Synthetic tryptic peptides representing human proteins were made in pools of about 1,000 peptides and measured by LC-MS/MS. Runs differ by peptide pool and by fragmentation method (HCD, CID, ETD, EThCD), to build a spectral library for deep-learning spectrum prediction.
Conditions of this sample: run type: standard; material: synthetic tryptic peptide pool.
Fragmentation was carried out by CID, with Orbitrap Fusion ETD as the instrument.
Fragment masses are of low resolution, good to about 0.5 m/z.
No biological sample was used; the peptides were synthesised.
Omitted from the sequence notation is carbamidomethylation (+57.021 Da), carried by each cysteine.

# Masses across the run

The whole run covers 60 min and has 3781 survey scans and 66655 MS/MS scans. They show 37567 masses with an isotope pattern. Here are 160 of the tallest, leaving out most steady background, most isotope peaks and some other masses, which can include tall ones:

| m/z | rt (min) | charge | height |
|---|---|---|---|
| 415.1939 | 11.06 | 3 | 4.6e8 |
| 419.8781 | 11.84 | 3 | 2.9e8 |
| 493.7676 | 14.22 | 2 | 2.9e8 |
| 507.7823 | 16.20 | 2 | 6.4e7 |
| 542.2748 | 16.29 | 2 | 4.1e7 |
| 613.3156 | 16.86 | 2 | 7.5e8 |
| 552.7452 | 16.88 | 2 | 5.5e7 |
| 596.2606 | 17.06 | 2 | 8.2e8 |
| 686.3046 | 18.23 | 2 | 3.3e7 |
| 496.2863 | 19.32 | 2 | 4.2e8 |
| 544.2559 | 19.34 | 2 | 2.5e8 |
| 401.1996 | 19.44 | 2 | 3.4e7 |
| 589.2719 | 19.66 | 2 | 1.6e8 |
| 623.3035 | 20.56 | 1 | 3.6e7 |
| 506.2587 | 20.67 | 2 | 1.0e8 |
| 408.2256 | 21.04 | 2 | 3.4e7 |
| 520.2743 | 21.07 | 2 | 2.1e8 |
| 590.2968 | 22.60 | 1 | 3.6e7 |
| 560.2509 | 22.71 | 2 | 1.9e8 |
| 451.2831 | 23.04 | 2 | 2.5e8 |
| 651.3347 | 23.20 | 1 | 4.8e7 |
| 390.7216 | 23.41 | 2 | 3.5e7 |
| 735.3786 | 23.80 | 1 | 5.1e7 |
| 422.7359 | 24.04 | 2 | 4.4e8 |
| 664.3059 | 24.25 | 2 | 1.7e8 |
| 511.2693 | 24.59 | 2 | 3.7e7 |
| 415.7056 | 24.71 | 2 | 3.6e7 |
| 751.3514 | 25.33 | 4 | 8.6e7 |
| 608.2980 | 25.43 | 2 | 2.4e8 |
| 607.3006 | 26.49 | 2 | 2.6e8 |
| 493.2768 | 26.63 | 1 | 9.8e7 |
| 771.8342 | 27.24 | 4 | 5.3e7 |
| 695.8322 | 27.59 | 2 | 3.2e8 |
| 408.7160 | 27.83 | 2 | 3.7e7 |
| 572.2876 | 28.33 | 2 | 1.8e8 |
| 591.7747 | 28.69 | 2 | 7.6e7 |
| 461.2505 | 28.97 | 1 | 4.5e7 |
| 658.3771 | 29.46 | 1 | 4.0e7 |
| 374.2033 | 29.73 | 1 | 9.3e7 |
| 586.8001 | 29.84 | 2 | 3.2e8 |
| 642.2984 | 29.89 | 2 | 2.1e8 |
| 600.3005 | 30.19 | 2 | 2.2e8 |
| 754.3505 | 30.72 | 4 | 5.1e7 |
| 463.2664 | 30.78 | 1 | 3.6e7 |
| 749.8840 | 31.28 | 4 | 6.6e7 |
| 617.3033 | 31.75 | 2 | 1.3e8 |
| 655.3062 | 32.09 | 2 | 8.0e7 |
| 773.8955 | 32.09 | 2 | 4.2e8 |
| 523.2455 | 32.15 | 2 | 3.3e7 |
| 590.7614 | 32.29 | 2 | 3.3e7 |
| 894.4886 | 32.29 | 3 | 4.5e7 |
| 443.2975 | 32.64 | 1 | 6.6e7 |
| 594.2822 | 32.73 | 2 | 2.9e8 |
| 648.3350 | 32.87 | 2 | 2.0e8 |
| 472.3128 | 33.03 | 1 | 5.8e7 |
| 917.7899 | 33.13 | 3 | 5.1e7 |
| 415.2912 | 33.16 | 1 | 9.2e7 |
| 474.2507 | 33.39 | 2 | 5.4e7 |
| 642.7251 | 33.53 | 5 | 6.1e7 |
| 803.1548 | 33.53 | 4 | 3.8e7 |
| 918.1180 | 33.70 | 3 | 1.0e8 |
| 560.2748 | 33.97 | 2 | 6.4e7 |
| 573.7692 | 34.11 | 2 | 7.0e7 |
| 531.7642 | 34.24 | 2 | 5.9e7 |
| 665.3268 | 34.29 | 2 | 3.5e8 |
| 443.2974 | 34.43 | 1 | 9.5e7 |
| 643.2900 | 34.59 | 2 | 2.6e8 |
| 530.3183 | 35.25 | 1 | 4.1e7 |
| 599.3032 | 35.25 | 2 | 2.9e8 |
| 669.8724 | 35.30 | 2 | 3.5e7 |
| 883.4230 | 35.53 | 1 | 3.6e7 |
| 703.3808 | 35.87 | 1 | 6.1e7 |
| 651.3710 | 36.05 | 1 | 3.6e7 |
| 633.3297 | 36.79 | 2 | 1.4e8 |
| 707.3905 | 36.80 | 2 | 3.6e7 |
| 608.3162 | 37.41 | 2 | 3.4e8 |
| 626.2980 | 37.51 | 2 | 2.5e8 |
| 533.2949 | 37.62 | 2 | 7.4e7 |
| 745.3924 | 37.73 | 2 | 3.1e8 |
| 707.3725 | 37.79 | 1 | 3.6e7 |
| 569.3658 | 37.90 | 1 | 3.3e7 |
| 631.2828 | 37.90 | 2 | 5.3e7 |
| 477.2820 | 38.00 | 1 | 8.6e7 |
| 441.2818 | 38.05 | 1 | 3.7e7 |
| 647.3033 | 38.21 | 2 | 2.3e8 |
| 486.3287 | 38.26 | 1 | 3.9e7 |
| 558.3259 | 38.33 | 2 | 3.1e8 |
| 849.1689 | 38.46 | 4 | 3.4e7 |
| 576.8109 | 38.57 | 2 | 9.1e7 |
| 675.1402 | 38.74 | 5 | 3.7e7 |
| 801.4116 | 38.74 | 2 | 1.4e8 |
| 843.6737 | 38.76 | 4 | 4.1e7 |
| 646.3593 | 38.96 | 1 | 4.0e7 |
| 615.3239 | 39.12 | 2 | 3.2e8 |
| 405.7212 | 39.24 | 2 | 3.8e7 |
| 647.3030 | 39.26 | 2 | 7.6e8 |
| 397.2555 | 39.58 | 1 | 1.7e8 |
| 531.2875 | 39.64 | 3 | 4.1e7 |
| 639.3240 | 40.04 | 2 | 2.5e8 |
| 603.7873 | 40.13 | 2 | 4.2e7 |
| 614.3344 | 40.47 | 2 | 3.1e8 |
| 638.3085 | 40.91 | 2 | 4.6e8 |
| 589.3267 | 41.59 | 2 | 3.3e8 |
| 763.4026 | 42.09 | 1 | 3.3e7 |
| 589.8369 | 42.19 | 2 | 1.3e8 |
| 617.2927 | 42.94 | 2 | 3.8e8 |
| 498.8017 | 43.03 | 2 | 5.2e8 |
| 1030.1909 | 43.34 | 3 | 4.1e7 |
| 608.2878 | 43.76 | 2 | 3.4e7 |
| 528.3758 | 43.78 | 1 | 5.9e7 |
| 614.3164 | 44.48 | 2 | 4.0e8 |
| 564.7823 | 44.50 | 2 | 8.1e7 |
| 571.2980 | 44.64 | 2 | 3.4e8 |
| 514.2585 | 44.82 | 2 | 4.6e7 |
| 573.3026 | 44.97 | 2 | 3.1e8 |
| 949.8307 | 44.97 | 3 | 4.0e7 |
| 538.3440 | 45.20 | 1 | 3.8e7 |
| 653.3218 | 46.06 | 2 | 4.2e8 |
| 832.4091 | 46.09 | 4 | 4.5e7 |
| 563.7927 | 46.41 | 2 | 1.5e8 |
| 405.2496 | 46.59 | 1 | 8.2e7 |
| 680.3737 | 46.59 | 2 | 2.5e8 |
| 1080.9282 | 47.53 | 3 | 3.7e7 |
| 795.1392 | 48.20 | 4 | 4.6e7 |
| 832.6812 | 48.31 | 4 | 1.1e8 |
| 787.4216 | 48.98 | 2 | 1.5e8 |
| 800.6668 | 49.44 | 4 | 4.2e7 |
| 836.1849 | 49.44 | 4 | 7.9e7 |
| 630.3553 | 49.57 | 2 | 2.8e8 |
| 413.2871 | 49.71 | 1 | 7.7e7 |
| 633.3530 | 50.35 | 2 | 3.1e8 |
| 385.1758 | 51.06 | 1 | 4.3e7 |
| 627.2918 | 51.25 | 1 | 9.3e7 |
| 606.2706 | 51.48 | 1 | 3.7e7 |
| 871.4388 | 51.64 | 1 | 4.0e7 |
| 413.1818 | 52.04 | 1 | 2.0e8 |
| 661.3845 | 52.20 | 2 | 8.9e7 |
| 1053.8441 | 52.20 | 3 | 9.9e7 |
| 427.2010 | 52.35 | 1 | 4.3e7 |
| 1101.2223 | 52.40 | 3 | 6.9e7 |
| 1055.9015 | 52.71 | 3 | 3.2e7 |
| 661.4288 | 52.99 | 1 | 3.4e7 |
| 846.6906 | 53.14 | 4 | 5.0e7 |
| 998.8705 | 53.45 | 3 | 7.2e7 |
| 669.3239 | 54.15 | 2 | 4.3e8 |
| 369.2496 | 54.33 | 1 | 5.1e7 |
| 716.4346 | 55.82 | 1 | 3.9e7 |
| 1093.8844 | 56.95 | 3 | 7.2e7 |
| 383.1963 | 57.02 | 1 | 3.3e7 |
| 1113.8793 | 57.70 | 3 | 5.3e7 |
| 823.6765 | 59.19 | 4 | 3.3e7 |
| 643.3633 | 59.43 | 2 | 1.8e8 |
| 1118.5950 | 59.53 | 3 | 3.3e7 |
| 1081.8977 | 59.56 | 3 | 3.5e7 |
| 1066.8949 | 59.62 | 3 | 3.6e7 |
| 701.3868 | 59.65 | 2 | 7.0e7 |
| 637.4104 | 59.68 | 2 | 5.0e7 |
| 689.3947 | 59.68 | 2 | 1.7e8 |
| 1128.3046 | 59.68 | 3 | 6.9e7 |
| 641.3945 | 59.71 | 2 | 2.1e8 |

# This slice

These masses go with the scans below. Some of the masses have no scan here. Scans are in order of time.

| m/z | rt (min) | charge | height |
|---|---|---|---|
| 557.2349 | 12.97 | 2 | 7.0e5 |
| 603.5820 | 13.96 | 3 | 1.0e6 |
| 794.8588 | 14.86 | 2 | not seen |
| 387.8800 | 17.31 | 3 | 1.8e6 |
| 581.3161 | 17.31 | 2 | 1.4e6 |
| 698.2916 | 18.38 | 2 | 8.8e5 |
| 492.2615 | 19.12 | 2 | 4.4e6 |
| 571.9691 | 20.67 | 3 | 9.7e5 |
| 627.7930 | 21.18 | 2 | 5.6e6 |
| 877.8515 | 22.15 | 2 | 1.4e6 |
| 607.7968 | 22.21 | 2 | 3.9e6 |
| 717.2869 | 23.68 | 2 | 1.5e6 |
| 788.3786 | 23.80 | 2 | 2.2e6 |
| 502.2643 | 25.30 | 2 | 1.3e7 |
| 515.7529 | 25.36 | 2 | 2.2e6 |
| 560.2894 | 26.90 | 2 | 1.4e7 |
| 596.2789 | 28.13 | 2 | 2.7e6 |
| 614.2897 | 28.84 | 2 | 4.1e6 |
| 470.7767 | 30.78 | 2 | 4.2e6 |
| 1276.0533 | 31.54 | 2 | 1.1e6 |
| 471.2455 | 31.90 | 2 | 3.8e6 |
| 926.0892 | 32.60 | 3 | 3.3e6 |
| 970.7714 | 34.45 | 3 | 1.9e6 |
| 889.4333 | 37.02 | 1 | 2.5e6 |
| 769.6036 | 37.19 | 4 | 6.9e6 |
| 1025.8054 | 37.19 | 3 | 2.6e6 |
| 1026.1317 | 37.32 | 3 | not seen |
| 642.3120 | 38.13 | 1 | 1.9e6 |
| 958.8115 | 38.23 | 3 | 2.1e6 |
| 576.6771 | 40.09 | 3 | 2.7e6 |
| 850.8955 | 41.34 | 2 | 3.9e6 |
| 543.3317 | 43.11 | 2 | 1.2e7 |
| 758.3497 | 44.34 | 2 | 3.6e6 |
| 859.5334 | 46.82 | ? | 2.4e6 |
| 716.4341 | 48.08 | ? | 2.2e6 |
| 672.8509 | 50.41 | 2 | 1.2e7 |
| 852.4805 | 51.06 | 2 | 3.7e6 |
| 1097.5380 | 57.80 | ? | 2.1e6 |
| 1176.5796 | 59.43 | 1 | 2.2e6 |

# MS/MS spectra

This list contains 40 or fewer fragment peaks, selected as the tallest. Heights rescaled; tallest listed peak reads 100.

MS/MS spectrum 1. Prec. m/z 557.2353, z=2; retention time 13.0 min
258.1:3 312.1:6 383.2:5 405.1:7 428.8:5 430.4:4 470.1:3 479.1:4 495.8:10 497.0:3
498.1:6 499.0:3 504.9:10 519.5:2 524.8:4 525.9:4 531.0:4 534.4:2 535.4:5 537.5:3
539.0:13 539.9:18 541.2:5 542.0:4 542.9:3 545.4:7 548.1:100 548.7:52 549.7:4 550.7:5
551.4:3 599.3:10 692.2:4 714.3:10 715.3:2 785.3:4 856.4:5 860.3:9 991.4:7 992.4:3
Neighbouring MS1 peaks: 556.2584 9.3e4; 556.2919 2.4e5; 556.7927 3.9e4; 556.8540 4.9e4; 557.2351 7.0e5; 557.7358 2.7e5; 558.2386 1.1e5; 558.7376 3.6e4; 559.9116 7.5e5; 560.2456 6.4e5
Annotated peaks: y4 at 405.1 | y6 +GH at 599.3 | y7 +D at 714.3 | y8 +A at 785.3 | y9 +A at 856.4 | y9²⁺ at 428.8 | b2 +QE at 258.1 | b10²⁺ at 504.9 | b3-NH3 at 312.1 | b4-NH3 at 383.2 | b5-NH3 at 498.1 | b7-NH3 at 692.2 | b9-NH3 at 860.3 | b10-NH3 at 991.4 | b10-H2O²⁺ at 495.8 | precursor-H2O²⁺ at 548.1 | b5-NH3 isotope at 499.0 | y7 isotope at 715.3 | b10-NH3 isotope at 992.4
Potential peptides:
#1 QEAADGHPAMS, 99%

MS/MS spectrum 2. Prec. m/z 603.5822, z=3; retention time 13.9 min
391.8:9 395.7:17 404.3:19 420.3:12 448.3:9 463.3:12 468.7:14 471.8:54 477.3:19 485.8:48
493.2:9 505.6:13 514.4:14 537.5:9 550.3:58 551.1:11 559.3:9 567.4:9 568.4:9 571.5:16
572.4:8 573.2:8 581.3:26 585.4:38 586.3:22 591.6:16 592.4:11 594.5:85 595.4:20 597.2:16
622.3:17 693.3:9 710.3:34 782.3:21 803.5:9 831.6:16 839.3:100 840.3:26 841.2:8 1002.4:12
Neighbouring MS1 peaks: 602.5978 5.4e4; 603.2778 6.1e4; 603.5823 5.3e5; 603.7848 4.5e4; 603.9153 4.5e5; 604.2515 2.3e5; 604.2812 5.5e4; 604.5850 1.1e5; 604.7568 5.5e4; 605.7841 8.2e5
Annotated peaks: y4 at 493.2 | y5 +E at 622.3 | y6 +C at 782.3 | y6²⁺ at 391.8 | y7 +G at 839.3 | y7²⁺ at 420.3 | y8 +Y at 1002.4 | y9²⁺ +P at 550.3 | b7 at 710.3 | b8²⁺ +P at 404.3 | b9²⁺ +Y at 485.8 | b10²⁺ +G at 514.4 | b11²⁺ +C at 594.5 | b14²⁺ +EEC at 803.5 | b11-H2O²⁺ at 585.4 | y7 isotope at 840.3
Potential peptides:
#1 ISHSGNNPYGCEECGK, 99%

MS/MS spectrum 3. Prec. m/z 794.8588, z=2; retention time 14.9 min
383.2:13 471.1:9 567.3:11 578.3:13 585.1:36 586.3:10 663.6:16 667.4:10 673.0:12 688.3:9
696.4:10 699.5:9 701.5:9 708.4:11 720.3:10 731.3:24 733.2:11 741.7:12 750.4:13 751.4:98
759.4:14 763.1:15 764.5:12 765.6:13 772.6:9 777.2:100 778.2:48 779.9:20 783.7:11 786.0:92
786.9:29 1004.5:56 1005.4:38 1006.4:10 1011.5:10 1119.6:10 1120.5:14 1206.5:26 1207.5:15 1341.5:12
Annotated peaks: y6 at 578.3 | y10 at 1004.5 | y11 +D at 1119.6 | y12 +S at 1206.5 | y15²⁺ +SAH at 751.4 | b4 at 383.2 | b6 +SD at 585.1 | b10 at 1011.5 | b14 at 1341.5 | b6-H2O at 567.3 | precursor-H2O²⁺ at 786.0 | b6 isotope at 586.3 | y10 isotope at 1005.4 | y12 isotope at 1207.5
Potential peptides:
#1 SSAHSDPESLGGTDTK, 90%

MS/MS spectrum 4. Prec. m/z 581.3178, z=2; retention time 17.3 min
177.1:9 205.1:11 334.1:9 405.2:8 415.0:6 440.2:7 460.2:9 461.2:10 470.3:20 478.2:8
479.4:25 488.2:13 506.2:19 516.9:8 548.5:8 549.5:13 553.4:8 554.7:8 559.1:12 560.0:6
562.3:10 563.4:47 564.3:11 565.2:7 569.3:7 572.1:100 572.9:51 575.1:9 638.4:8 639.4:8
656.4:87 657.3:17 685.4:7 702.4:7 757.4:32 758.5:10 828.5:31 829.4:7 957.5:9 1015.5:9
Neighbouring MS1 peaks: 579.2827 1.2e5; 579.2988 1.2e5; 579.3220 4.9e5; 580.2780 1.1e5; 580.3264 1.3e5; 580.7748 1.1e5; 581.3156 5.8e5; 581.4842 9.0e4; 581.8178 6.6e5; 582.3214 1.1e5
Annotated peaks: y4 at 460.2 | y6 +PV at 656.4 | y7 +T at 757.4 | y8 +A at 828.5 | y8²⁺ at 415.0 | y9 +E at 957.5 | y9²⁺ at 479.4 | b2 +GF at 205.1 | b3 +E at 334.1 | b4 +A at 405.2 | b5 +T at 506.2 | b7 +PV at 702.4 | b10 +KAN at 1015.5 | y6-H2O at 638.4 | y6-NH3 at 639.4 | y9-H2O²⁺ at 470.3 | b5-H2O at 488.2 | a2 at 177.1 | a5 at 478.2 | precursor-H2O²⁺ at 572.1 | y6 isotope at 657.3 | y7 isotope at 758.5 | y8 isotope at 829.4
Potential peptides:
#1 GFEATPVKANK, 99%

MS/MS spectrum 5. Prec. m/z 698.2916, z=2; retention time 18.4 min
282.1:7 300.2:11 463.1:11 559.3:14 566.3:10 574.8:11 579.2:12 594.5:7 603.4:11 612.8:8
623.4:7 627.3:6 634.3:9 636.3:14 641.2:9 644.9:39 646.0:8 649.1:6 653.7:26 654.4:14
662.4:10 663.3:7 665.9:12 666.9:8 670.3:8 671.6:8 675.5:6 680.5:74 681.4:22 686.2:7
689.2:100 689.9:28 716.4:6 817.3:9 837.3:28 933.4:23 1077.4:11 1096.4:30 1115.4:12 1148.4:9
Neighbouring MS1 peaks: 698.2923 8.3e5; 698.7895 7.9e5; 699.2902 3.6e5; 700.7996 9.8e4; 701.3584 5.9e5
Annotated peaks: y6 at 579.2 | y7 +H at 716.4 | y9 +GC at 933.4 | y10 +Y at 1096.4 | y11²⁺ +Q at 612.8 | y12²⁺ +G at 641.2 | b3 +NGQ at 300.2 | b4 +Y at 463.1 | b7 +GCH at 817.3 | b9 +PY at 1077.4 | b10 +A at 1148.4 | b10²⁺ at 574.8 | b11²⁺ +G at 603.4 | b12²⁺ +T at 653.7 | b3-H2O at 282.1 | b12-H2O²⁺ at 644.9 | precursor-H2O²⁺ at 689.2
Potential peptides:
#1 NGQYGCHPYAGTA, 99%

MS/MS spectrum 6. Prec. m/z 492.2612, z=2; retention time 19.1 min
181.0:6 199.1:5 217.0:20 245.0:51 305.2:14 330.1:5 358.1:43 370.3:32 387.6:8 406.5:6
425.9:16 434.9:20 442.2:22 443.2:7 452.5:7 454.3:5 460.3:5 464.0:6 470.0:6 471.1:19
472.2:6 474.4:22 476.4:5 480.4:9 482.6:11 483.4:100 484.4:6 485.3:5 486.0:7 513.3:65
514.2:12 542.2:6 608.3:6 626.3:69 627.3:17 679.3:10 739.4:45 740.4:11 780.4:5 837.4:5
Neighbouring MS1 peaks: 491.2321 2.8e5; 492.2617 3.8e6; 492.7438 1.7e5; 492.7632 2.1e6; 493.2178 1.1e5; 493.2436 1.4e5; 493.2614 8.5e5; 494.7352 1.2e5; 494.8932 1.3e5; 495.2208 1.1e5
Annotated peaks: y3 +TGK at 305.2 | y4 +H at 442.2 | y5 +A at 513.3 | y6 +L at 626.3 | y7 +L at 739.4 | y7²⁺ at 370.3 | y8²⁺ +E at 434.9 | b2 +DE at 245.0 | b3 +L at 358.1 | b4 +L at 471.1 | b5 +A at 542.2 | b6 +H at 679.3 | b7 +T at 780.4 | b8 +G at 837.4 | y6-H2O at 608.3 | y8-H2O²⁺ at 425.9 | a2 at 217.0 | a3 at 330.1 | precursor-H2O²⁺ at 483.4 | b4 isotope at 472.2 | y5 isotope at 514.2 | y6 isotope at 627.3 | y7 isotope at 740.4
Potential peptides:
#1 DELLAHTGK, 99%

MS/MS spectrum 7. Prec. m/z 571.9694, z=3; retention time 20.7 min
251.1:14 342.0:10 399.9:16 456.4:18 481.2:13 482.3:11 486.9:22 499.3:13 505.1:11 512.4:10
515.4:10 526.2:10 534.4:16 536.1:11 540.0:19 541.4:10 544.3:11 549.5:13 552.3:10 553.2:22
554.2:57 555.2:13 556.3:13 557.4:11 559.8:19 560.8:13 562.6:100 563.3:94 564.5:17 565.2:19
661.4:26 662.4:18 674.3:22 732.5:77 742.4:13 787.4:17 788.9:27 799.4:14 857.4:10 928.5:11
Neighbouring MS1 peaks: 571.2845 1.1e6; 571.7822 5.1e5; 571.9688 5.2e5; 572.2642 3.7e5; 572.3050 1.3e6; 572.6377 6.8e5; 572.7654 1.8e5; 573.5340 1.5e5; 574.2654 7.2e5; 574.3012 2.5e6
Annotated peaks: y6 at 674.3 | y7 +I at 787.4 | y9²⁺ +GK at 486.9 | y13²⁺ at 732.5 | y14²⁺ +I at 788.9 | b2 +HI at 251.1 | b4 +FQ at 526.2 | b6 +SE at 742.4 | b7 +G at 799.4 | b10²⁺ +KIG at 549.5 | b12-H2O²⁺ at 661.4
Potential peptides:
#1 HIFQSEGKIGNQVEK, 99%

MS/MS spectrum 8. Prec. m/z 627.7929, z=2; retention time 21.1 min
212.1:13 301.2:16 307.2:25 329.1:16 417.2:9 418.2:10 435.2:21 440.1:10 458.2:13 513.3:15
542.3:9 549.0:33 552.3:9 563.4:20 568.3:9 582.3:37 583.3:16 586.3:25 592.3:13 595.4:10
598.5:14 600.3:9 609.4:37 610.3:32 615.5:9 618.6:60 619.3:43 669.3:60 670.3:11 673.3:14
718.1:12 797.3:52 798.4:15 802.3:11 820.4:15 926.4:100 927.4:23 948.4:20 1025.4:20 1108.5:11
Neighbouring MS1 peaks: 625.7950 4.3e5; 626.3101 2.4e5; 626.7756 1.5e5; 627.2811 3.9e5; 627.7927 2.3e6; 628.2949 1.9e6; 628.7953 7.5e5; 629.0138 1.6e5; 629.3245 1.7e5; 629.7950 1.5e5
Annotated peaks: y2 +CK at 307.2 | y3 +Q at 435.2 | y4 +F at 582.3 | y5 +S at 669.3 | y6 +Q at 797.3 | y7 +E at 926.4 | y8 +V at 1025.4 | y8²⁺ at 513.3 | y9²⁺ +A at 549.0 | y10²⁺ +S at 592.3 | b4 at 329.1 | b5 +E at 458.2 | b6 +Q at 586.3 | b7 +S at 673.3 | b8 +F at 820.4 | b9 +Q at 948.4 | b10 +C at 1108.5 | y3-H2O at 417.2 | y3-NH3 at 418.2 | b3-H2O at 212.1 | b5-H2O at 440.1 | b6-H2O at 568.3 | b8-H2O at 802.3 | a4 at 301.2 | precursor-H2O²⁺ at 618.6 | y4 isotope at 583.3 | y5 isotope at 670.3 | y6 isotope at 798.4 | y7 isotope at 927.4
Potential peptides:
#1 ASAVEQSFQCK, 99%

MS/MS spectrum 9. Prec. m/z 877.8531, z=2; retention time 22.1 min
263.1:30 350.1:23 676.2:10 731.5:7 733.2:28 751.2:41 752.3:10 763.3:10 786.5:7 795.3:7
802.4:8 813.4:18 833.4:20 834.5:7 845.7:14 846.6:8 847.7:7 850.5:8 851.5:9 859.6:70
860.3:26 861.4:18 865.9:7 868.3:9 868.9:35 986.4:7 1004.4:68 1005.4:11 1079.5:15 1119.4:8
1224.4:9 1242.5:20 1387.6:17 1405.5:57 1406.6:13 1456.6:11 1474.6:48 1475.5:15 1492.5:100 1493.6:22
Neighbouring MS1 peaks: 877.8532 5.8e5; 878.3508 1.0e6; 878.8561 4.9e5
Annotated peaks: y2 +PM[+15.9949] at 263.1 | y3 +S at 350.1 | y5 +YY at 676.2 | y6 +S at 763.3 | y9 +PSG at 1004.4 | y10 +D at 1119.4 | y15²⁺ at 813.4 | b7 at 751.2 | b11 at 1079.5 | b12 +Y at 1242.5 | b13 +Y at 1405.5 | b14 +S at 1492.5 | b15²⁺ +P at 795.3 | y7-H2O at 802.4 | y9-H2O at 986.4 | b7-H2O at 733.2 | b12-H2O at 1224.4 | b13-H2O at 1387.6 | b14-H2O at 1474.6 | b15-H2O²⁺ at 786.5 | precursor-H2O²⁺ at 868.9 | b7 isotope at 752.3 | y9 isotope at 1005.4 | b13 isotope at 1406.6 | b14 isotope at 1493.6
Potential peptides:
#1 EHGPNTDPSGSYYSPM[+15.9949], 99%

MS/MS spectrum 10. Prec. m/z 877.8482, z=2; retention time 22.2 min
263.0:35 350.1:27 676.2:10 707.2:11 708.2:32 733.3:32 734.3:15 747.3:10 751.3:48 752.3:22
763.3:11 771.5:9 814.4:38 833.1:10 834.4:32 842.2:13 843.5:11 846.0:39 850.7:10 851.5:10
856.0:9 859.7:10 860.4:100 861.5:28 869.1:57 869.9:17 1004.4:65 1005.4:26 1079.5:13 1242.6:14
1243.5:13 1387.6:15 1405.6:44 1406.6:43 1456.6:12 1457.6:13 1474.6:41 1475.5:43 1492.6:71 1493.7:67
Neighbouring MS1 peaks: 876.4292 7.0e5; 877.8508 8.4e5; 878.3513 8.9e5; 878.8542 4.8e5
Same precursor as scan 9 and at about the same time. The peaks in common include scan 9's b12, b13, b14, y2, y3, y5, y6 and y9.
Annotated peaks: y2 +PM[+15.9949] at 263.0 | y3 +S at 350.1 | y5 +YY at 676.2 | y6 +S at 763.3 | y9 +PSG at 1004.4 | b7 at 751.3 | b11 at 1079.5 | b12 +Y at 1242.6 | b13 +Y at 1405.6 | b14 +S at 1492.6 | b7-H2O at 733.3 | b13-H2O at 1387.6 | b14-H2O at 1474.6 | b14-NH3 at 1475.5 | precursor-H2O²⁺ at 869.1 | b7 isotope at 752.3 | y9 isotope at 1005.4 | b12 isotope at 1243.5 | b13 isotope at 1406.6 | b14 isotope at 1493.7
Potential peptides:
#1 EHGPNTDPSGSYYSPM[+15.9949], 90%

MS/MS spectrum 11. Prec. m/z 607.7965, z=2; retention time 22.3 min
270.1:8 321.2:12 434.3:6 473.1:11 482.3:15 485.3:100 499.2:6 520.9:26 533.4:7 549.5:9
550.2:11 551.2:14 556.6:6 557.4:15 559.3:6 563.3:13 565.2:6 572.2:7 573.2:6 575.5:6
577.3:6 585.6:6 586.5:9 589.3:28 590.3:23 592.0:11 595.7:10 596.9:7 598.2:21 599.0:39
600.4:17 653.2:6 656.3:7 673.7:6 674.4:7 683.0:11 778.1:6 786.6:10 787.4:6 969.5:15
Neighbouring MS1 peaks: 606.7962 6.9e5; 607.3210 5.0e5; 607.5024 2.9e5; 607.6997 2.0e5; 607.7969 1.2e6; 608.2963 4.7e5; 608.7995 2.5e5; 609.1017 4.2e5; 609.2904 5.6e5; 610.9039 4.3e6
Annotated peaks: y4 at 482.3 | y8 at 969.5 | y8²⁺ at 485.3 | y9²⁺ +A at 520.9 | precursor-H2O²⁺ at 599.0
Potential peptides:
#1 SSAPCTEPLPR, 80%
#2 another sequence or form, 20%

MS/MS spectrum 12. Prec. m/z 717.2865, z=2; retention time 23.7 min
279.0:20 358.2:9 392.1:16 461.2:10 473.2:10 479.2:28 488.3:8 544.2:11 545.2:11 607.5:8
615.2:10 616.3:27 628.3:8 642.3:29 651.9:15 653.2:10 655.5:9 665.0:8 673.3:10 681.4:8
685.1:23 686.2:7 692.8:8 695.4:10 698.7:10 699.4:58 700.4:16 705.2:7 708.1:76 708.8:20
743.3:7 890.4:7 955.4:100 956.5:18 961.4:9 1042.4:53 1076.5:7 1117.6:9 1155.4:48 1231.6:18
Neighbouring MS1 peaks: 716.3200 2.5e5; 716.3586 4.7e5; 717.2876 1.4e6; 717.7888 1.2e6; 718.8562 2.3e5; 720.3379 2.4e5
Annotated peaks: y3 +SDH at 358.2 | y4 +D at 473.2 | y5 +A at 544.2 | y6 +A at 615.2 | y7 +Q at 743.3 | y9 +PD at 955.4 | y10 +S at 1042.4 | y11 +L at 1155.4 | y12²⁺ +M[+15.9949] at 651.9 | b2 +MM[+15.9949] at 279.0 | b3 +L at 392.1 | b4 +S at 479.2 | b8 at 890.4 | b9 +A at 961.4 | b10 +D at 1076.5 | b4-H2O at 461.2 | b6-H2O at 673.3 | precursor-H2O²⁺ at 708.1 | y9 isotope at 956.5
Potential peptides:
#1 MM[+15.9949]LSPDQAADSDH, 80%
#2 M[+15.9949]MLSPDQAADSDH, 15%

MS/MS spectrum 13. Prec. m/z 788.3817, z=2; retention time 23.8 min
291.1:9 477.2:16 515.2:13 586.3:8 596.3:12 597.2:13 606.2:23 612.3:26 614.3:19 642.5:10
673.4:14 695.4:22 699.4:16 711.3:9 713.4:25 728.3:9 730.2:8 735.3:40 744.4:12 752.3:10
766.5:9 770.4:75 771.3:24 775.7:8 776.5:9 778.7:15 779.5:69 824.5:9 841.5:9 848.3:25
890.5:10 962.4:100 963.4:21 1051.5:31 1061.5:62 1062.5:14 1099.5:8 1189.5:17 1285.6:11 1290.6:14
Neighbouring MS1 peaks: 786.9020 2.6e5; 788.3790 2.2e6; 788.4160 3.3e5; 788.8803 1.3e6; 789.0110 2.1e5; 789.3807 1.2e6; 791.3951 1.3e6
Annotated peaks: y3 +SGK at 291.1 | y5 +GE at 477.2 | y6 +E at 606.2 | y7 +E at 735.3 | y8 +L at 848.3 | y9 +N at 962.4 | y10 +V at 1061.5 | y11 +Q at 1189.5 | y12 +T at 1290.6 | b5 at 515.2 | b6 +V at 614.3 | b7 +N at 728.3 | b8 +L at 841.5 | b10 +EE at 1099.5 | b12 +GE at 1285.6 | b6-H2O at 596.3 | b6-NH3 at 597.2 | b7-NH3 at 711.3 | b8-NH3 at 824.5 | a6 at 586.3 | precursor-H2O²⁺ at 779.5 | y9 isotope at 963.4 | y10 isotope at 1062.5
Potential peptides:
#1 VGETQVNLEEGESGK, 99%

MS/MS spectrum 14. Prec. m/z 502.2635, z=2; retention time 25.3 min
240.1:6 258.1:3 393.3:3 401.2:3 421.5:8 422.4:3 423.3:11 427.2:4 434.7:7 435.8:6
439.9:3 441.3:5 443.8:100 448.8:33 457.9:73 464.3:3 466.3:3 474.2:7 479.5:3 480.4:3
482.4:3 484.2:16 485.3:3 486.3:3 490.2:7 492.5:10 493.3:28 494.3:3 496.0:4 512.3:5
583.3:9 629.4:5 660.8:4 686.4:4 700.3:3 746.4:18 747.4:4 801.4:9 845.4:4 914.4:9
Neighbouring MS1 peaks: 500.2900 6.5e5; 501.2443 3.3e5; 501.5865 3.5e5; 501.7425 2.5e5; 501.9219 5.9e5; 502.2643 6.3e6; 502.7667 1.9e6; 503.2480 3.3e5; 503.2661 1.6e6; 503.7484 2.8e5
Annotated peaks: y4 at 441.3 | y5 +A at 512.3 | y6 +A at 583.3 | y7 +Y at 746.4 | y8 +V at 845.4 | b3 +ASV at 258.1 | b7 at 700.3 | b8 +T at 801.4 | b9 +L at 914.4 | b3-H2O at 240.1 | b5-H2O at 474.2 | b9-H2O²⁺ at 448.8 | a4 at 393.3 | y8²⁺ or y4-H2O at 423.3 | b9²⁺ or y9-H2O²⁺ at 457.9 | precursor-H2O²⁺ at 493.3 | y7 isotope at 747.4
Potential peptides:
#1 ASVYAAHTLA, 99%

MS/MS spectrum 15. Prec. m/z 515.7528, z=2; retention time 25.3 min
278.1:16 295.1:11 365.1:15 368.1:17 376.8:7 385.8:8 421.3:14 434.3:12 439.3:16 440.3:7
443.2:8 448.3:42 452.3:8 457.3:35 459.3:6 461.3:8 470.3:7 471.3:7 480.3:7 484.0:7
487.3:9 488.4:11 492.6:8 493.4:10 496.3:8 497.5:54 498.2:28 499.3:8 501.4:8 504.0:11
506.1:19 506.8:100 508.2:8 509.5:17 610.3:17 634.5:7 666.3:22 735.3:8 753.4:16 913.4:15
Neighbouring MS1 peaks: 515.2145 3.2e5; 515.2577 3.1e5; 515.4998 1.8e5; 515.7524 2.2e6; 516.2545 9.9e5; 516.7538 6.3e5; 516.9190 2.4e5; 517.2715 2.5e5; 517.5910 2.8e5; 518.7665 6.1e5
Annotated peaks: y2 +CV at 278.1 | y3 +S at 365.1 | y6 +SGT at 610.3 | y9²⁺ +HIL at 487.3 | b4 at 421.3 | b5 +S at 508.2 | b7 +GT at 666.3 | b8 +S at 753.4 | b9 +C at 913.4 | b9²⁺ at 457.3 | b8-H2O at 735.3 | a5 at 480.3 | precursor-H2O²⁺ at 506.8
Potential peptides:
#1 GHILSGTSCV, 99%

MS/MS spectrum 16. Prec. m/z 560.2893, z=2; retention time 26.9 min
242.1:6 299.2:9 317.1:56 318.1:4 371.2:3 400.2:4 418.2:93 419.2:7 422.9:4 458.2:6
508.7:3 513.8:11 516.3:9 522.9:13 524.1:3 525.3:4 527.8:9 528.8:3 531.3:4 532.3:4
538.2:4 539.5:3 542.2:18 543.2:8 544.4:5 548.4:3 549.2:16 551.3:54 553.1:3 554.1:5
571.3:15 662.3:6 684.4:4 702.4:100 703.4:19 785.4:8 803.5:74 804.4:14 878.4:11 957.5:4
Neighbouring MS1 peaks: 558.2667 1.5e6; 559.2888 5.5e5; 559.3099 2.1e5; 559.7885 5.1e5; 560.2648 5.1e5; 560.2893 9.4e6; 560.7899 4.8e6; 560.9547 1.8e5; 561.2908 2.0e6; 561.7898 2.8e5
Annotated peaks: y4 at 317.1 | y5 +T at 418.2 | y6 +M at 549.2 | y7 +L at 662.3 | y9 +ES at 878.4 | b2 +LK at 242.1 | b3 +E at 371.2 | b4 +S at 458.2 | b5 +L at 571.3 | b6 +M at 702.4 | b7 +T at 803.5 | b9 +PG at 957.5 | b10²⁺ +S at 522.9 | y4-H2O at 299.2 | y5-H2O at 400.2 | y6-H2O at 531.3 | b6-H2O at 684.4 | b7-H2O at 785.4 | b10-H2O²⁺ at 513.8 | precursor-H2O²⁺ at 551.3 | y5 isotope at 419.2 | b6 isotope at 703.4 | b7 isotope at 804.4
Potential peptides:
#1 LKESLMTPGSG, 99%

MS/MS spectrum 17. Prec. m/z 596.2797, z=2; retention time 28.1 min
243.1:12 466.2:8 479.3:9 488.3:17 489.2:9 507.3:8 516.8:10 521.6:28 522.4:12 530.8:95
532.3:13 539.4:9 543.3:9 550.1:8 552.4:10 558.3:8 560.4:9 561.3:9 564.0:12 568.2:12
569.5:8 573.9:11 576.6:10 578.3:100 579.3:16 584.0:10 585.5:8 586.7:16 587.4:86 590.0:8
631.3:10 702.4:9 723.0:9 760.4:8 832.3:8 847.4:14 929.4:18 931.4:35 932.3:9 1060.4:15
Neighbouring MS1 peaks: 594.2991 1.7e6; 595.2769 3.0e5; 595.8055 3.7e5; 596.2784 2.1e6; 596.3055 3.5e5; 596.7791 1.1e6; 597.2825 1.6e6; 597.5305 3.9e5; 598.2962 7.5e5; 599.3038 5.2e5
Annotated peaks: y5 at 631.3 | y6 +E at 760.4 | y7 +S at 847.4 | y8²⁺ +Q at 488.3 | b5 at 561.3 | b7 +DR at 832.3 | b8 +V at 931.4 | b8²⁺ at 466.2 | b9 +E at 1060.4 | b9²⁺ at 530.8 | y2-H2O at 243.1 | b5-H2O at 543.3 | precursor-H2O²⁺ at 587.4 | b8 isotope at 932.3
Potential peptides:
#1 DTQSEDRVEL, 99%

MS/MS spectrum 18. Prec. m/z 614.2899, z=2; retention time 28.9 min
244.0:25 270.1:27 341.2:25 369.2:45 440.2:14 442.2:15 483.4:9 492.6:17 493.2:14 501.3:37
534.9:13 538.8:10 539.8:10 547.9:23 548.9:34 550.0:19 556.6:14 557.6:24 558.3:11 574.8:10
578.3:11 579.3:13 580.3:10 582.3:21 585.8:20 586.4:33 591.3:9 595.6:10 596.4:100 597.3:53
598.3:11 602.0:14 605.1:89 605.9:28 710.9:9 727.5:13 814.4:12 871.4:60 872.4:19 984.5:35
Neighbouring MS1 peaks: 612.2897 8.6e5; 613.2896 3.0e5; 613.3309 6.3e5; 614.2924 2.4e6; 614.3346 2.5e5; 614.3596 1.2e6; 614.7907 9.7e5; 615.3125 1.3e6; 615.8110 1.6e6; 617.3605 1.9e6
Annotated peaks: y4 at 493.2 | y6 +SF at 727.5 | y7 +S at 814.4 | y8 +G at 871.4 | y9 +L at 984.5 | b2 +NE at 244.0 | b5 +LGS at 501.3 | b10²⁺ at 548.9 | precursor-H2O²⁺ at 605.1
Potential peptides:
#1 NELGSSFHSHL, 45%
#2 DQLGSSFHSHL, 40%

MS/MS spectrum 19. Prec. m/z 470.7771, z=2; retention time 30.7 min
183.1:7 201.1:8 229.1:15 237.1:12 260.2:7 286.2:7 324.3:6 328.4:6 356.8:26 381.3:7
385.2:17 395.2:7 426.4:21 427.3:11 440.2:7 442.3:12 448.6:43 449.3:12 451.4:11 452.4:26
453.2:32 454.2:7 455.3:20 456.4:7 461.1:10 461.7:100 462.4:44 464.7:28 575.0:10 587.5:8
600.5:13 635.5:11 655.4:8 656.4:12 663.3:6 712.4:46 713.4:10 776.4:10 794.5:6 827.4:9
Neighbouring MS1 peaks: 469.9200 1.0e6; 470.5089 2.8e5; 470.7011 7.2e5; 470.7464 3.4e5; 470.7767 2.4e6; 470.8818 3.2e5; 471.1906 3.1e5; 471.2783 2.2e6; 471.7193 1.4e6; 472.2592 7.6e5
Annotated peaks: y2 +LK at 260.2 | y7 at 655.4 | y7²⁺ at 328.4 | y8 +G at 712.4 | y8²⁺ at 356.8 | y9 +D at 827.4 | b2 +LD at 229.1 | b3 +G at 286.2 | b5 +PG at 440.2 | b9 at 794.5 | y4-H2O at 426.4 | b8-H2O at 663.3 | b9-H2O at 776.4 | a2 at 201.1 | precursor-H2O²⁺ at 461.7 | y8 isotope at 713.4
Potential peptides:
#1 LDGPGGAILK, 99%

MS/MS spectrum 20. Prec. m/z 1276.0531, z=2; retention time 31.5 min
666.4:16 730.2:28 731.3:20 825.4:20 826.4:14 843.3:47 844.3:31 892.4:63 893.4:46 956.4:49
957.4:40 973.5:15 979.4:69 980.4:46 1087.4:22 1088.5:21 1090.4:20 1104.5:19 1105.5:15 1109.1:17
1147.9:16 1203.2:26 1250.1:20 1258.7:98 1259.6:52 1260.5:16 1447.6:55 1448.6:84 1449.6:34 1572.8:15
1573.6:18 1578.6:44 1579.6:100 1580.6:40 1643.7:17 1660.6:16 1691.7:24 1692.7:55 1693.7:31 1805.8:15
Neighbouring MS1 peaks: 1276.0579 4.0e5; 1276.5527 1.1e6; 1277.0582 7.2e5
Annotated peaks: y6 at 666.4 | y8 +PE at 892.4 | y9 +S at 979.4 | y14 at 1447.6 | y15 +M at 1578.6 | y16 +I at 1691.7 | y22²⁺ at 1147.9 | b9 at 973.5 | b10 +M at 1104.5 | b15 at 1572.8 | y10-NH3 at 1090.4 | y23-H2O²⁺ at 1203.2 | b7-NH3 at 730.2 | b8-NH3 at 843.3 | b9-NH3 at 956.4 | b10-NH3 at 1087.4 | b8-NH3 isotope at 844.3 | y8 isotope at 893.4 | y9 isotope at 980.4 | b10 isotope at 1105.5 | b15 isotope at 1573.6
Potential peptides:
#1 QESSGEEIIMGDPAQSPESKDSTE, 90%

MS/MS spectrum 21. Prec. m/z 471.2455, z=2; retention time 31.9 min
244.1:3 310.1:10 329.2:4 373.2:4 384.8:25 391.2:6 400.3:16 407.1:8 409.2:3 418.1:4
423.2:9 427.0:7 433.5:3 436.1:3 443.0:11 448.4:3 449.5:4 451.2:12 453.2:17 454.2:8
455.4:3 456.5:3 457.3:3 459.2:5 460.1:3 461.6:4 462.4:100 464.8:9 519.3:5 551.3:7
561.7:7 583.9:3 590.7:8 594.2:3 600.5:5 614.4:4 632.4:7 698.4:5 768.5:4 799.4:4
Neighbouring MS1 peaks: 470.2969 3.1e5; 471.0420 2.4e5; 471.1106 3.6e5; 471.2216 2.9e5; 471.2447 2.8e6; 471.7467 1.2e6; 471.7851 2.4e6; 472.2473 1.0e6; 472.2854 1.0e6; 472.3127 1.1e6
Annotated peaks: y3 +PGH at 310.1 | y4 +L at 423.2 | y5 +Q at 551.3 | y6 +F at 698.4 | y7 +T at 799.4 | y7²⁺ at 400.3 | b3 +AAT at 244.1 | b4 +F at 391.2 | b5 +Q at 519.3 | b6 +L at 632.4 | b4-H2O at 373.2 | b6-H2O at 614.4 | b8-H2O at 768.5 | precursor-H2O²⁺ at 462.4
Potential peptides:
#1 AATFQLPGH, 99%

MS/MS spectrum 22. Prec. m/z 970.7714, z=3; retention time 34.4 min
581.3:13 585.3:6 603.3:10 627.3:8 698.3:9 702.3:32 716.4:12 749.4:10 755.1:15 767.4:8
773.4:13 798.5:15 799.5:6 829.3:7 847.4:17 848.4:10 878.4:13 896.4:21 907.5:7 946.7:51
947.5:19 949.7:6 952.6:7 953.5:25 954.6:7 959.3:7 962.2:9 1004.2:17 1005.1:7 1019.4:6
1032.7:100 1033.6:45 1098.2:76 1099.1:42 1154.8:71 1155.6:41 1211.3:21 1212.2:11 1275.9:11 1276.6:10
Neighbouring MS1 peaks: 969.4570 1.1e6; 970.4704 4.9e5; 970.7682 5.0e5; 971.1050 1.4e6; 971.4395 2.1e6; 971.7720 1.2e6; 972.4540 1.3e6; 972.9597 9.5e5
Annotated peaks: y8 at 952.6 | y13²⁺ at 755.1 | y14²⁺ +S at 798.5 | y17²⁺ +PAQ at 946.7 | y18²⁺ +D at 1004.2 | y19²⁺ +G at 1032.7 | y20²⁺ +M at 1098.2 | y21²⁺ +I at 1154.8 | y22²⁺ +I at 1211.3 | y23²⁺ +E at 1275.9 | b6 at 603.3 | b7 +I at 716.4 | b8 +M at 847.4 | b10 +GD at 1019.4 | b6-H2O at 585.3 | b7-H2O at 698.3 | b8-H2O at 829.3 | b8 isotope at 848.4
Potential peptides:
#1 SSGEEIIMGDPAQSPESKDSTEMSLER, 90%

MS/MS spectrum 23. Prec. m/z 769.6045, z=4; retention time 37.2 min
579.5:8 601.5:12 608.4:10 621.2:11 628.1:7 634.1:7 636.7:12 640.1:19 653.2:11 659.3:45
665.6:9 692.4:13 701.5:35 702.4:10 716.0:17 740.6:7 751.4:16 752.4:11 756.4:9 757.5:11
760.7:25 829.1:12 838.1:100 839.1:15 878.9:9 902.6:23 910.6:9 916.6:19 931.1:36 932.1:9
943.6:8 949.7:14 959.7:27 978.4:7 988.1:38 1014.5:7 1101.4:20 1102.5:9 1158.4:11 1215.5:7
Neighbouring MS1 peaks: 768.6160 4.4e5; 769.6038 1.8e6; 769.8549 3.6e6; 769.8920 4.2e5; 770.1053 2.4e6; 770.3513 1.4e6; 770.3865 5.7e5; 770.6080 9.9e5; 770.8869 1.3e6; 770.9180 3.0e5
Annotated peaks: y11²⁺ at 601.5 | y12²⁺ +Q at 665.6 | y13²⁺ +T at 716.0 | y15²⁺ +ED at 838.1 | y16²⁺ +E at 902.6 | y17²⁺ +G at 931.1 | y17³⁺ at 621.2 | y18²⁺ +G at 959.7 | y18³⁺ at 640.1 | y19²⁺ +G at 988.1 | y19³⁺ at 659.3 | y21³⁺ +DE at 740.6 | y24³⁺ +HYD at 878.9 | y25³⁺ +I at 916.6 | y26³⁺ +V at 949.7 | b9 at 1101.4 | b10 +G at 1158.4 | b11 +G at 1215.5 | b11²⁺ at 608.4 | b12²⁺ +G at 636.7 | b13²⁺ +E at 701.5 | b9 isotope at 1102.5
Potential peptides:
#1 DNVIHYDDEGGGEEDTQAFDIGALRNPK, 99%

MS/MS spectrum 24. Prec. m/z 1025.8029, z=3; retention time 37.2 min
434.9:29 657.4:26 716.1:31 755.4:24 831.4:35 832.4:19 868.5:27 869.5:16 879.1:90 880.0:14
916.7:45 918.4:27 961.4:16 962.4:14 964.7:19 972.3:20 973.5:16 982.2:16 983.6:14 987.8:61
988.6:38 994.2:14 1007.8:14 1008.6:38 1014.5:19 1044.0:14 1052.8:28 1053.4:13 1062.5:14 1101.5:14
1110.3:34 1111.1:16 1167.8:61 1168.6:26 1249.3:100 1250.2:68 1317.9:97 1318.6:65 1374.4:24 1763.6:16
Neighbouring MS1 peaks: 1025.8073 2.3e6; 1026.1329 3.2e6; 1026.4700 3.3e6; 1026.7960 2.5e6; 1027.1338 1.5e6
The same neutral mass as scan 23, in a different charge state and at about the same time. Shared peaks include that scan's y13²⁺, y24³⁺ and y25³⁺.
Annotated peaks: y7 at 755.4 | y8 +I at 868.5 | y8²⁺ at 434.9 | y9 +D at 983.6 | y13²⁺ at 716.1 | y20²⁺ at 1052.8 | y21²⁺ +D at 1110.3 | y22²⁺ +D at 1167.8 | y23²⁺ +Y at 1249.3 | y24²⁺ +H at 1317.9 | y24³⁺ at 879.1 | y25²⁺ +I at 1374.4 | y25³⁺ at 916.7 | b8 at 972.3 | b18-H2O²⁺ or b18-NH3²⁺ at 964.7 | y27³⁺ or y19²⁺ at 987.8 | y8 isotope at 869.5
Potential peptides:
#1 DNVIHYDDEGGGEEDTQAFDIGALRNPK, 90%

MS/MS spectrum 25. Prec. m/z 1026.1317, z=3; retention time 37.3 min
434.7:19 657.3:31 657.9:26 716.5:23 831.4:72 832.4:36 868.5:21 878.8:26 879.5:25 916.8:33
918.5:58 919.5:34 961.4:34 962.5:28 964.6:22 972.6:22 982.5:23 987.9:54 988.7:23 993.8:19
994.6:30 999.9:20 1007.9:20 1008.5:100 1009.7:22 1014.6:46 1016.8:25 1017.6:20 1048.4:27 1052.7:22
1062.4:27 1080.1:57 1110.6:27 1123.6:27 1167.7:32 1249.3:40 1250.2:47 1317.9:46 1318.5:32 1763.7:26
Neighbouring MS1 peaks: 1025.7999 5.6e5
Compared with scan 24, this peptide measures about 0.99 Da heavier. Recurring here: scan 24's y8²⁺, y13²⁺, y21²⁺, y22²⁺, y23²⁺, y24²⁺, y24³⁺ and y25³⁺.
Annotated peaks: y8 at 868.5 | y8²⁺ at 434.7 | y13²⁺ at 716.5 | y21²⁺ at 1110.6 | y22²⁺ +D at 1167.7 | y23²⁺ +Y at 1249.3 | y24²⁺ +H at 1317.9 | y24³⁺ at 879.5 | y25³⁺ +I at 916.8 | y27³⁺ +NV at 987.9 | b8 at 972.6
Potential peptides:
#1 DNVIHYDDEGGGEEDTQ[+0.9840]AFDIGALRNPK, 75%
#2 another sequence or form, 25%

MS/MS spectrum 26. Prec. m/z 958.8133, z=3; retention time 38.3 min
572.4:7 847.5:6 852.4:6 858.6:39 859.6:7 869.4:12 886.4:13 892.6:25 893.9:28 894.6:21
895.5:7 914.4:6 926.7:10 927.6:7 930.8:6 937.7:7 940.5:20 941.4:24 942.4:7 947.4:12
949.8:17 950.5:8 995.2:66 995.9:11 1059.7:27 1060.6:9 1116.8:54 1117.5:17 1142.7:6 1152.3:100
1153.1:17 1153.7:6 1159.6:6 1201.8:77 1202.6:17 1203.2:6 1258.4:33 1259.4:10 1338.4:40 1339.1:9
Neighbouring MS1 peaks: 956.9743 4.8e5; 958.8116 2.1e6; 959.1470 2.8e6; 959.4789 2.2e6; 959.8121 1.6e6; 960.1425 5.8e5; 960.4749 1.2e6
Annotated peaks: y7 at 847.5 | y16²⁺ at 858.6 | y17²⁺ +A at 893.9 | y19²⁺ +AM at 995.2 | y20²⁺ +E at 1059.7 | y21²⁺ +N at 1116.8 | y22²⁺ +A at 1152.3 | y23²⁺ +V at 1201.8 | y24²⁺ +I at 1258.4 | y25²⁺ +C at 1338.4 | y25³⁺ at 892.6 | b8 at 886.4 | b11 +AMA at 1159.6 | y11-NH3 at 1202.6 | y18-H2O²⁺ at 950.5 | b8-NH3 at 869.4 | b9-NH3 at 940.5
Potential peptides:
#1 AQCIVANEAMAPVVNSAVSDCPTLKTK, 90%

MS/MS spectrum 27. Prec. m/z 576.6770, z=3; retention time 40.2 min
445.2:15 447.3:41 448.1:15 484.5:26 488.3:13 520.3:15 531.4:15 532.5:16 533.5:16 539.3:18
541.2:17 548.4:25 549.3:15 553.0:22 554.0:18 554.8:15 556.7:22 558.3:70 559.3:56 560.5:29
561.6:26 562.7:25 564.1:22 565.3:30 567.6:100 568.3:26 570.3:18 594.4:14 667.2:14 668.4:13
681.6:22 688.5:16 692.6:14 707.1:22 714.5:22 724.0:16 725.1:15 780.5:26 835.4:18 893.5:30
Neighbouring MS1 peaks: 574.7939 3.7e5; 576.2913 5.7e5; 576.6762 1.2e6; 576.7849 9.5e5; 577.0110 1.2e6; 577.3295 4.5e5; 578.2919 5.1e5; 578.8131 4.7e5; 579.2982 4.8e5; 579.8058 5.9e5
Annotated peaks: y8 at 893.5 | y8²⁺ at 447.3 | y10²⁺ +LQ at 567.6 | y12²⁺ +LQ at 688.5 | y13²⁺ +A at 724.0 | y14²⁺ +L at 780.5 | b6 at 594.4 | b8 +LQ at 835.4
Potential peptides:
#1 APLALQLQPQASLHLK, 90%

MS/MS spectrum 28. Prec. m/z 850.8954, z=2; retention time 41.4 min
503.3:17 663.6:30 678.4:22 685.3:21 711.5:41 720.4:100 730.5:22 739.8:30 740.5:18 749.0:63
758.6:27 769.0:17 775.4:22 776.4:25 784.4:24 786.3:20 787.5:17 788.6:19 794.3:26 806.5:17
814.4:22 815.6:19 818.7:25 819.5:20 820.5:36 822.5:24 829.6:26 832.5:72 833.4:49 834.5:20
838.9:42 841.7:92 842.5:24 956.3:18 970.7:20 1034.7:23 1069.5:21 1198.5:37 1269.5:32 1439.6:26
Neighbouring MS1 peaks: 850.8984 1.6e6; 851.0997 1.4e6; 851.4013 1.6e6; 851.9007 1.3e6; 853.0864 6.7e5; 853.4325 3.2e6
Annotated peaks: y5 at 503.3 | y13²⁺ at 678.4 | b9 at 956.3 | b10 +L at 1069.5 | b11 +E at 1198.5 | b12 +A at 1269.5 | b14 +GL at 1439.6 | b14²⁺ at 720.4 | b15²⁺ +G at 749.0 | b7 or y15-H2O²⁺ at 784.4 | precursor-H2O²⁺ at 841.7
Potential peptides:
#1 DTEGPRQGDLEAGLGW, 99%

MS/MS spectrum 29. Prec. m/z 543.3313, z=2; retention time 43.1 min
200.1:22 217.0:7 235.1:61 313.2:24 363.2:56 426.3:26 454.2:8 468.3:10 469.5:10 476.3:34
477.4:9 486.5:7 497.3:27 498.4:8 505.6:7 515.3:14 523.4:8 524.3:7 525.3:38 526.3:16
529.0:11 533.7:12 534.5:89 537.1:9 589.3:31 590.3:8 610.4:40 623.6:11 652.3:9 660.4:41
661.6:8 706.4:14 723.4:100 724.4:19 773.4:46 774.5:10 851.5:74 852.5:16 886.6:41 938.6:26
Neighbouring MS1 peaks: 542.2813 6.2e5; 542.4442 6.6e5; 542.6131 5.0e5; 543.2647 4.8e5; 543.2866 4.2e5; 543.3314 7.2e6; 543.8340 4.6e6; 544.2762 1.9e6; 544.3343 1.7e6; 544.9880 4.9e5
Annotated peaks: y2 +SE at 235.1 | y3 +K at 363.2 | y4 +L at 476.3 | y5 +L at 589.3 | y6 +A at 660.4 | y7 +L at 773.4 | y8 +I at 886.6 | b2 +AQ at 200.1 | b3 +I at 313.2 | b4 +L at 426.3 | b5 +A at 497.3 | b6 +L at 610.4 | b7 +L at 723.4 | b8 +K at 851.5 | b9 +S at 938.6 | y2-H2O at 217.0 | b7-NH3 at 706.4 | precursor-H2O²⁺ at 534.5 | y4 isotope at 477.4 | b5 isotope at 498.4 | y5 isotope at 590.3 | b7 isotope at 724.4 | y7 isotope at 774.5 | b8 isotope at 852.5
Potential peptides:
#1 AQILALLKSE, 99%

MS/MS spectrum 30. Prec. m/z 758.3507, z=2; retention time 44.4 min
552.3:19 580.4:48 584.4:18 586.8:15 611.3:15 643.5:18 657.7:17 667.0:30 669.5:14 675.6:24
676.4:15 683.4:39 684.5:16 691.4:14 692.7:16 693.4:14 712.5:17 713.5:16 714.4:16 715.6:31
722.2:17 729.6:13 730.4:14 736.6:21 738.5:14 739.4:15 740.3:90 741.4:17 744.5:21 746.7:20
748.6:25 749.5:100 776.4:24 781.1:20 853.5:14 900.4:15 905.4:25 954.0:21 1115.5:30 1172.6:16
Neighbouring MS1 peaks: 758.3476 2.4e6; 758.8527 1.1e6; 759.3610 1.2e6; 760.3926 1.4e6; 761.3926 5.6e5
Annotated peaks: y7 at 776.4 | y8 +E at 905.4 | y10 +PL at 1115.5 | y11 +G at 1172.6 | y11²⁺ at 586.8 | y12²⁺ +L at 643.5 | b6 at 611.3 | b7 +E at 740.3 | b8 +L at 853.5 | precursor-H2O²⁺ at 749.5 | b7 isotope at 741.4
Potential peptides:
#1 DDLGPLELHDSGTF, 99%

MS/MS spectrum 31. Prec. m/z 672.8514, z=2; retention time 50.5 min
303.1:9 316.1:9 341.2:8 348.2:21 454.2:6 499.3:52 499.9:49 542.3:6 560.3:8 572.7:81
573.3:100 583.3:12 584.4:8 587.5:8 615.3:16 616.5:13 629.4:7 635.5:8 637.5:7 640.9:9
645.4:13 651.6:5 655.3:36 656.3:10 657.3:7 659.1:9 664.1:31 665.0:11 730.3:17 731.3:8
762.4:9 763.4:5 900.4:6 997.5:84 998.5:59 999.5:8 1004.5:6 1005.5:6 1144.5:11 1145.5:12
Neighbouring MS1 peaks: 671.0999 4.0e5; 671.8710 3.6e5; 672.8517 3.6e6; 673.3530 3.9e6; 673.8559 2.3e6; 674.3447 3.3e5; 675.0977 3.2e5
Annotated peaks: y3 +HQG at 341.2 | y4 +I at 454.2 | y5 +E at 583.3 | y6 +F at 730.3 | y8 +GL at 900.4 | y9 +P at 997.5 | y9²⁺ at 499.3 | y10 +F at 1144.5 | y10²⁺ at 572.7 | y11²⁺ +I at 629.4 | b3 +SIF at 348.2 | b6 +PGL at 615.3 | b7 +F at 762.4 | b9 +EI at 1004.5 | precursor-H2O²⁺ at 664.1 | y6 isotope at 731.3 | b7 isotope at 763.4 | y9 isotope at 998.5
Potential peptides:
#1 SIFPGLFEIHQG, 99%

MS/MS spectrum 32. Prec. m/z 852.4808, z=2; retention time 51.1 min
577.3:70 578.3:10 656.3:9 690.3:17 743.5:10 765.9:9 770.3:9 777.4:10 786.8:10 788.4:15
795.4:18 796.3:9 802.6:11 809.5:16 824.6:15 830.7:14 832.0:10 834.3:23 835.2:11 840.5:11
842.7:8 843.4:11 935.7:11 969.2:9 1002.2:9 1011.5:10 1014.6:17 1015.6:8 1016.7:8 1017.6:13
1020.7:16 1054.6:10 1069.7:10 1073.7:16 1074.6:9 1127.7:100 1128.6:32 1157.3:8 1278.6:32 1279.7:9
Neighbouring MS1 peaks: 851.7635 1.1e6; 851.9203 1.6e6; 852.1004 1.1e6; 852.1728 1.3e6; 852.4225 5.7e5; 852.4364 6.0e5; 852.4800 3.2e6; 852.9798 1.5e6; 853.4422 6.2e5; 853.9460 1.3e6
Annotated peaks: y5 at 577.3 | y6 +L at 690.3 | y9 +HLA at 1011.5 | y12 +PAV at 1278.6 | b10 at 1014.6 | b11 +L at 1127.7 | precursor-H2O²⁺ at 843.4 | y5 isotope at 578.3 | b10 isotope at 1015.6 | b11 isotope at 1128.6 | y12 isotope at 1279.7
Potential peptides:
#1 IQLAPAVHLALPTCSL, 99%

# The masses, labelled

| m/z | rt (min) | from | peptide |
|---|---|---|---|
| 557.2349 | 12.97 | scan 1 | QEAADGHPAMS |
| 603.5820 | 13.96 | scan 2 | ISHSGNNPYGCEECGK |
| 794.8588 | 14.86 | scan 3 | SSAHSDPESLGGTDTK |
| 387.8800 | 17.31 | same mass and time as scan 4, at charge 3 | GFEATPVKANK |
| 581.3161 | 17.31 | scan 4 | GFEATPVKANK |
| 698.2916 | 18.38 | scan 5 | NGQYGCHPYAGTA |
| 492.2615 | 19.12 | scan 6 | DELLAHTGK |
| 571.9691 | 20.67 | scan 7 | HIFQSEGKIGNQVEK |
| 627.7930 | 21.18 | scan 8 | ASAVEQSFQCK |
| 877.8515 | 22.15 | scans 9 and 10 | EHGPNTDPSGSYYSPM[+15.9949] |
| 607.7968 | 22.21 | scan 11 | SSAPCTEPLPR (uncertain) |
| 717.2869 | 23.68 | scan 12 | MM[+15.9949]LSPDQAADSDH (site uncertain) |
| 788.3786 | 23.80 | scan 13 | VGETQVNLEEGESGK |
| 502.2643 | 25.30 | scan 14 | ASVYAAHTLA |
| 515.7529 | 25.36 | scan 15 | GHILSGTSCV |
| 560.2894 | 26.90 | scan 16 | LKESLMTPGSG |
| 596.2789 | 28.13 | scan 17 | DTQSEDRVEL |
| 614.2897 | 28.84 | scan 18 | NELGSSFHSHL (only a guess) |
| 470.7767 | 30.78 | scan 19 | LDGPGGAILK |
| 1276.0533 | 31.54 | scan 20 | QESSGEEIIMGDPAQSPESKDSTE |
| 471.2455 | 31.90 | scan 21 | AATFQLPGH |
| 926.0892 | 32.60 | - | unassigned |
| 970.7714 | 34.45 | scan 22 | SSGEEIIMGDPAQSPESKDSTEMSLER |
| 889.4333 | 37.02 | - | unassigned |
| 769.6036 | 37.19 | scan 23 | DNVIHYDDEGGGEEDTQAFDIGALRNPK |
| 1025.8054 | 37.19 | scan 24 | DNVIHYDDEGGGEEDTQAFDIGALRNPK |
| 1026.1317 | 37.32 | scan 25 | DNVIHYDDEGGGEEDTQ[+0.9840]AFDIGALRNPK (uncertain) |
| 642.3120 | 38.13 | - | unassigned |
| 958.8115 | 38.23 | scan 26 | AQCIVANEAMAPVVNSAVSDCPTLKTK |
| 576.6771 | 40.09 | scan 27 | APLALQLQPQASLHLK |
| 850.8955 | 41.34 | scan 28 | DTEGPRQGDLEAGLGW |
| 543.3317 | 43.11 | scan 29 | AQILALLKSE |
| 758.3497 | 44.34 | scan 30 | DDLGPLELHDSGTF |
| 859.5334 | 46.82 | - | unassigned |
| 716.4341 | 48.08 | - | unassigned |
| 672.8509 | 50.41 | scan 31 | SIFPGLFEIHQG |
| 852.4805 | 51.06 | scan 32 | IQLAPAVHLALPTCSL |
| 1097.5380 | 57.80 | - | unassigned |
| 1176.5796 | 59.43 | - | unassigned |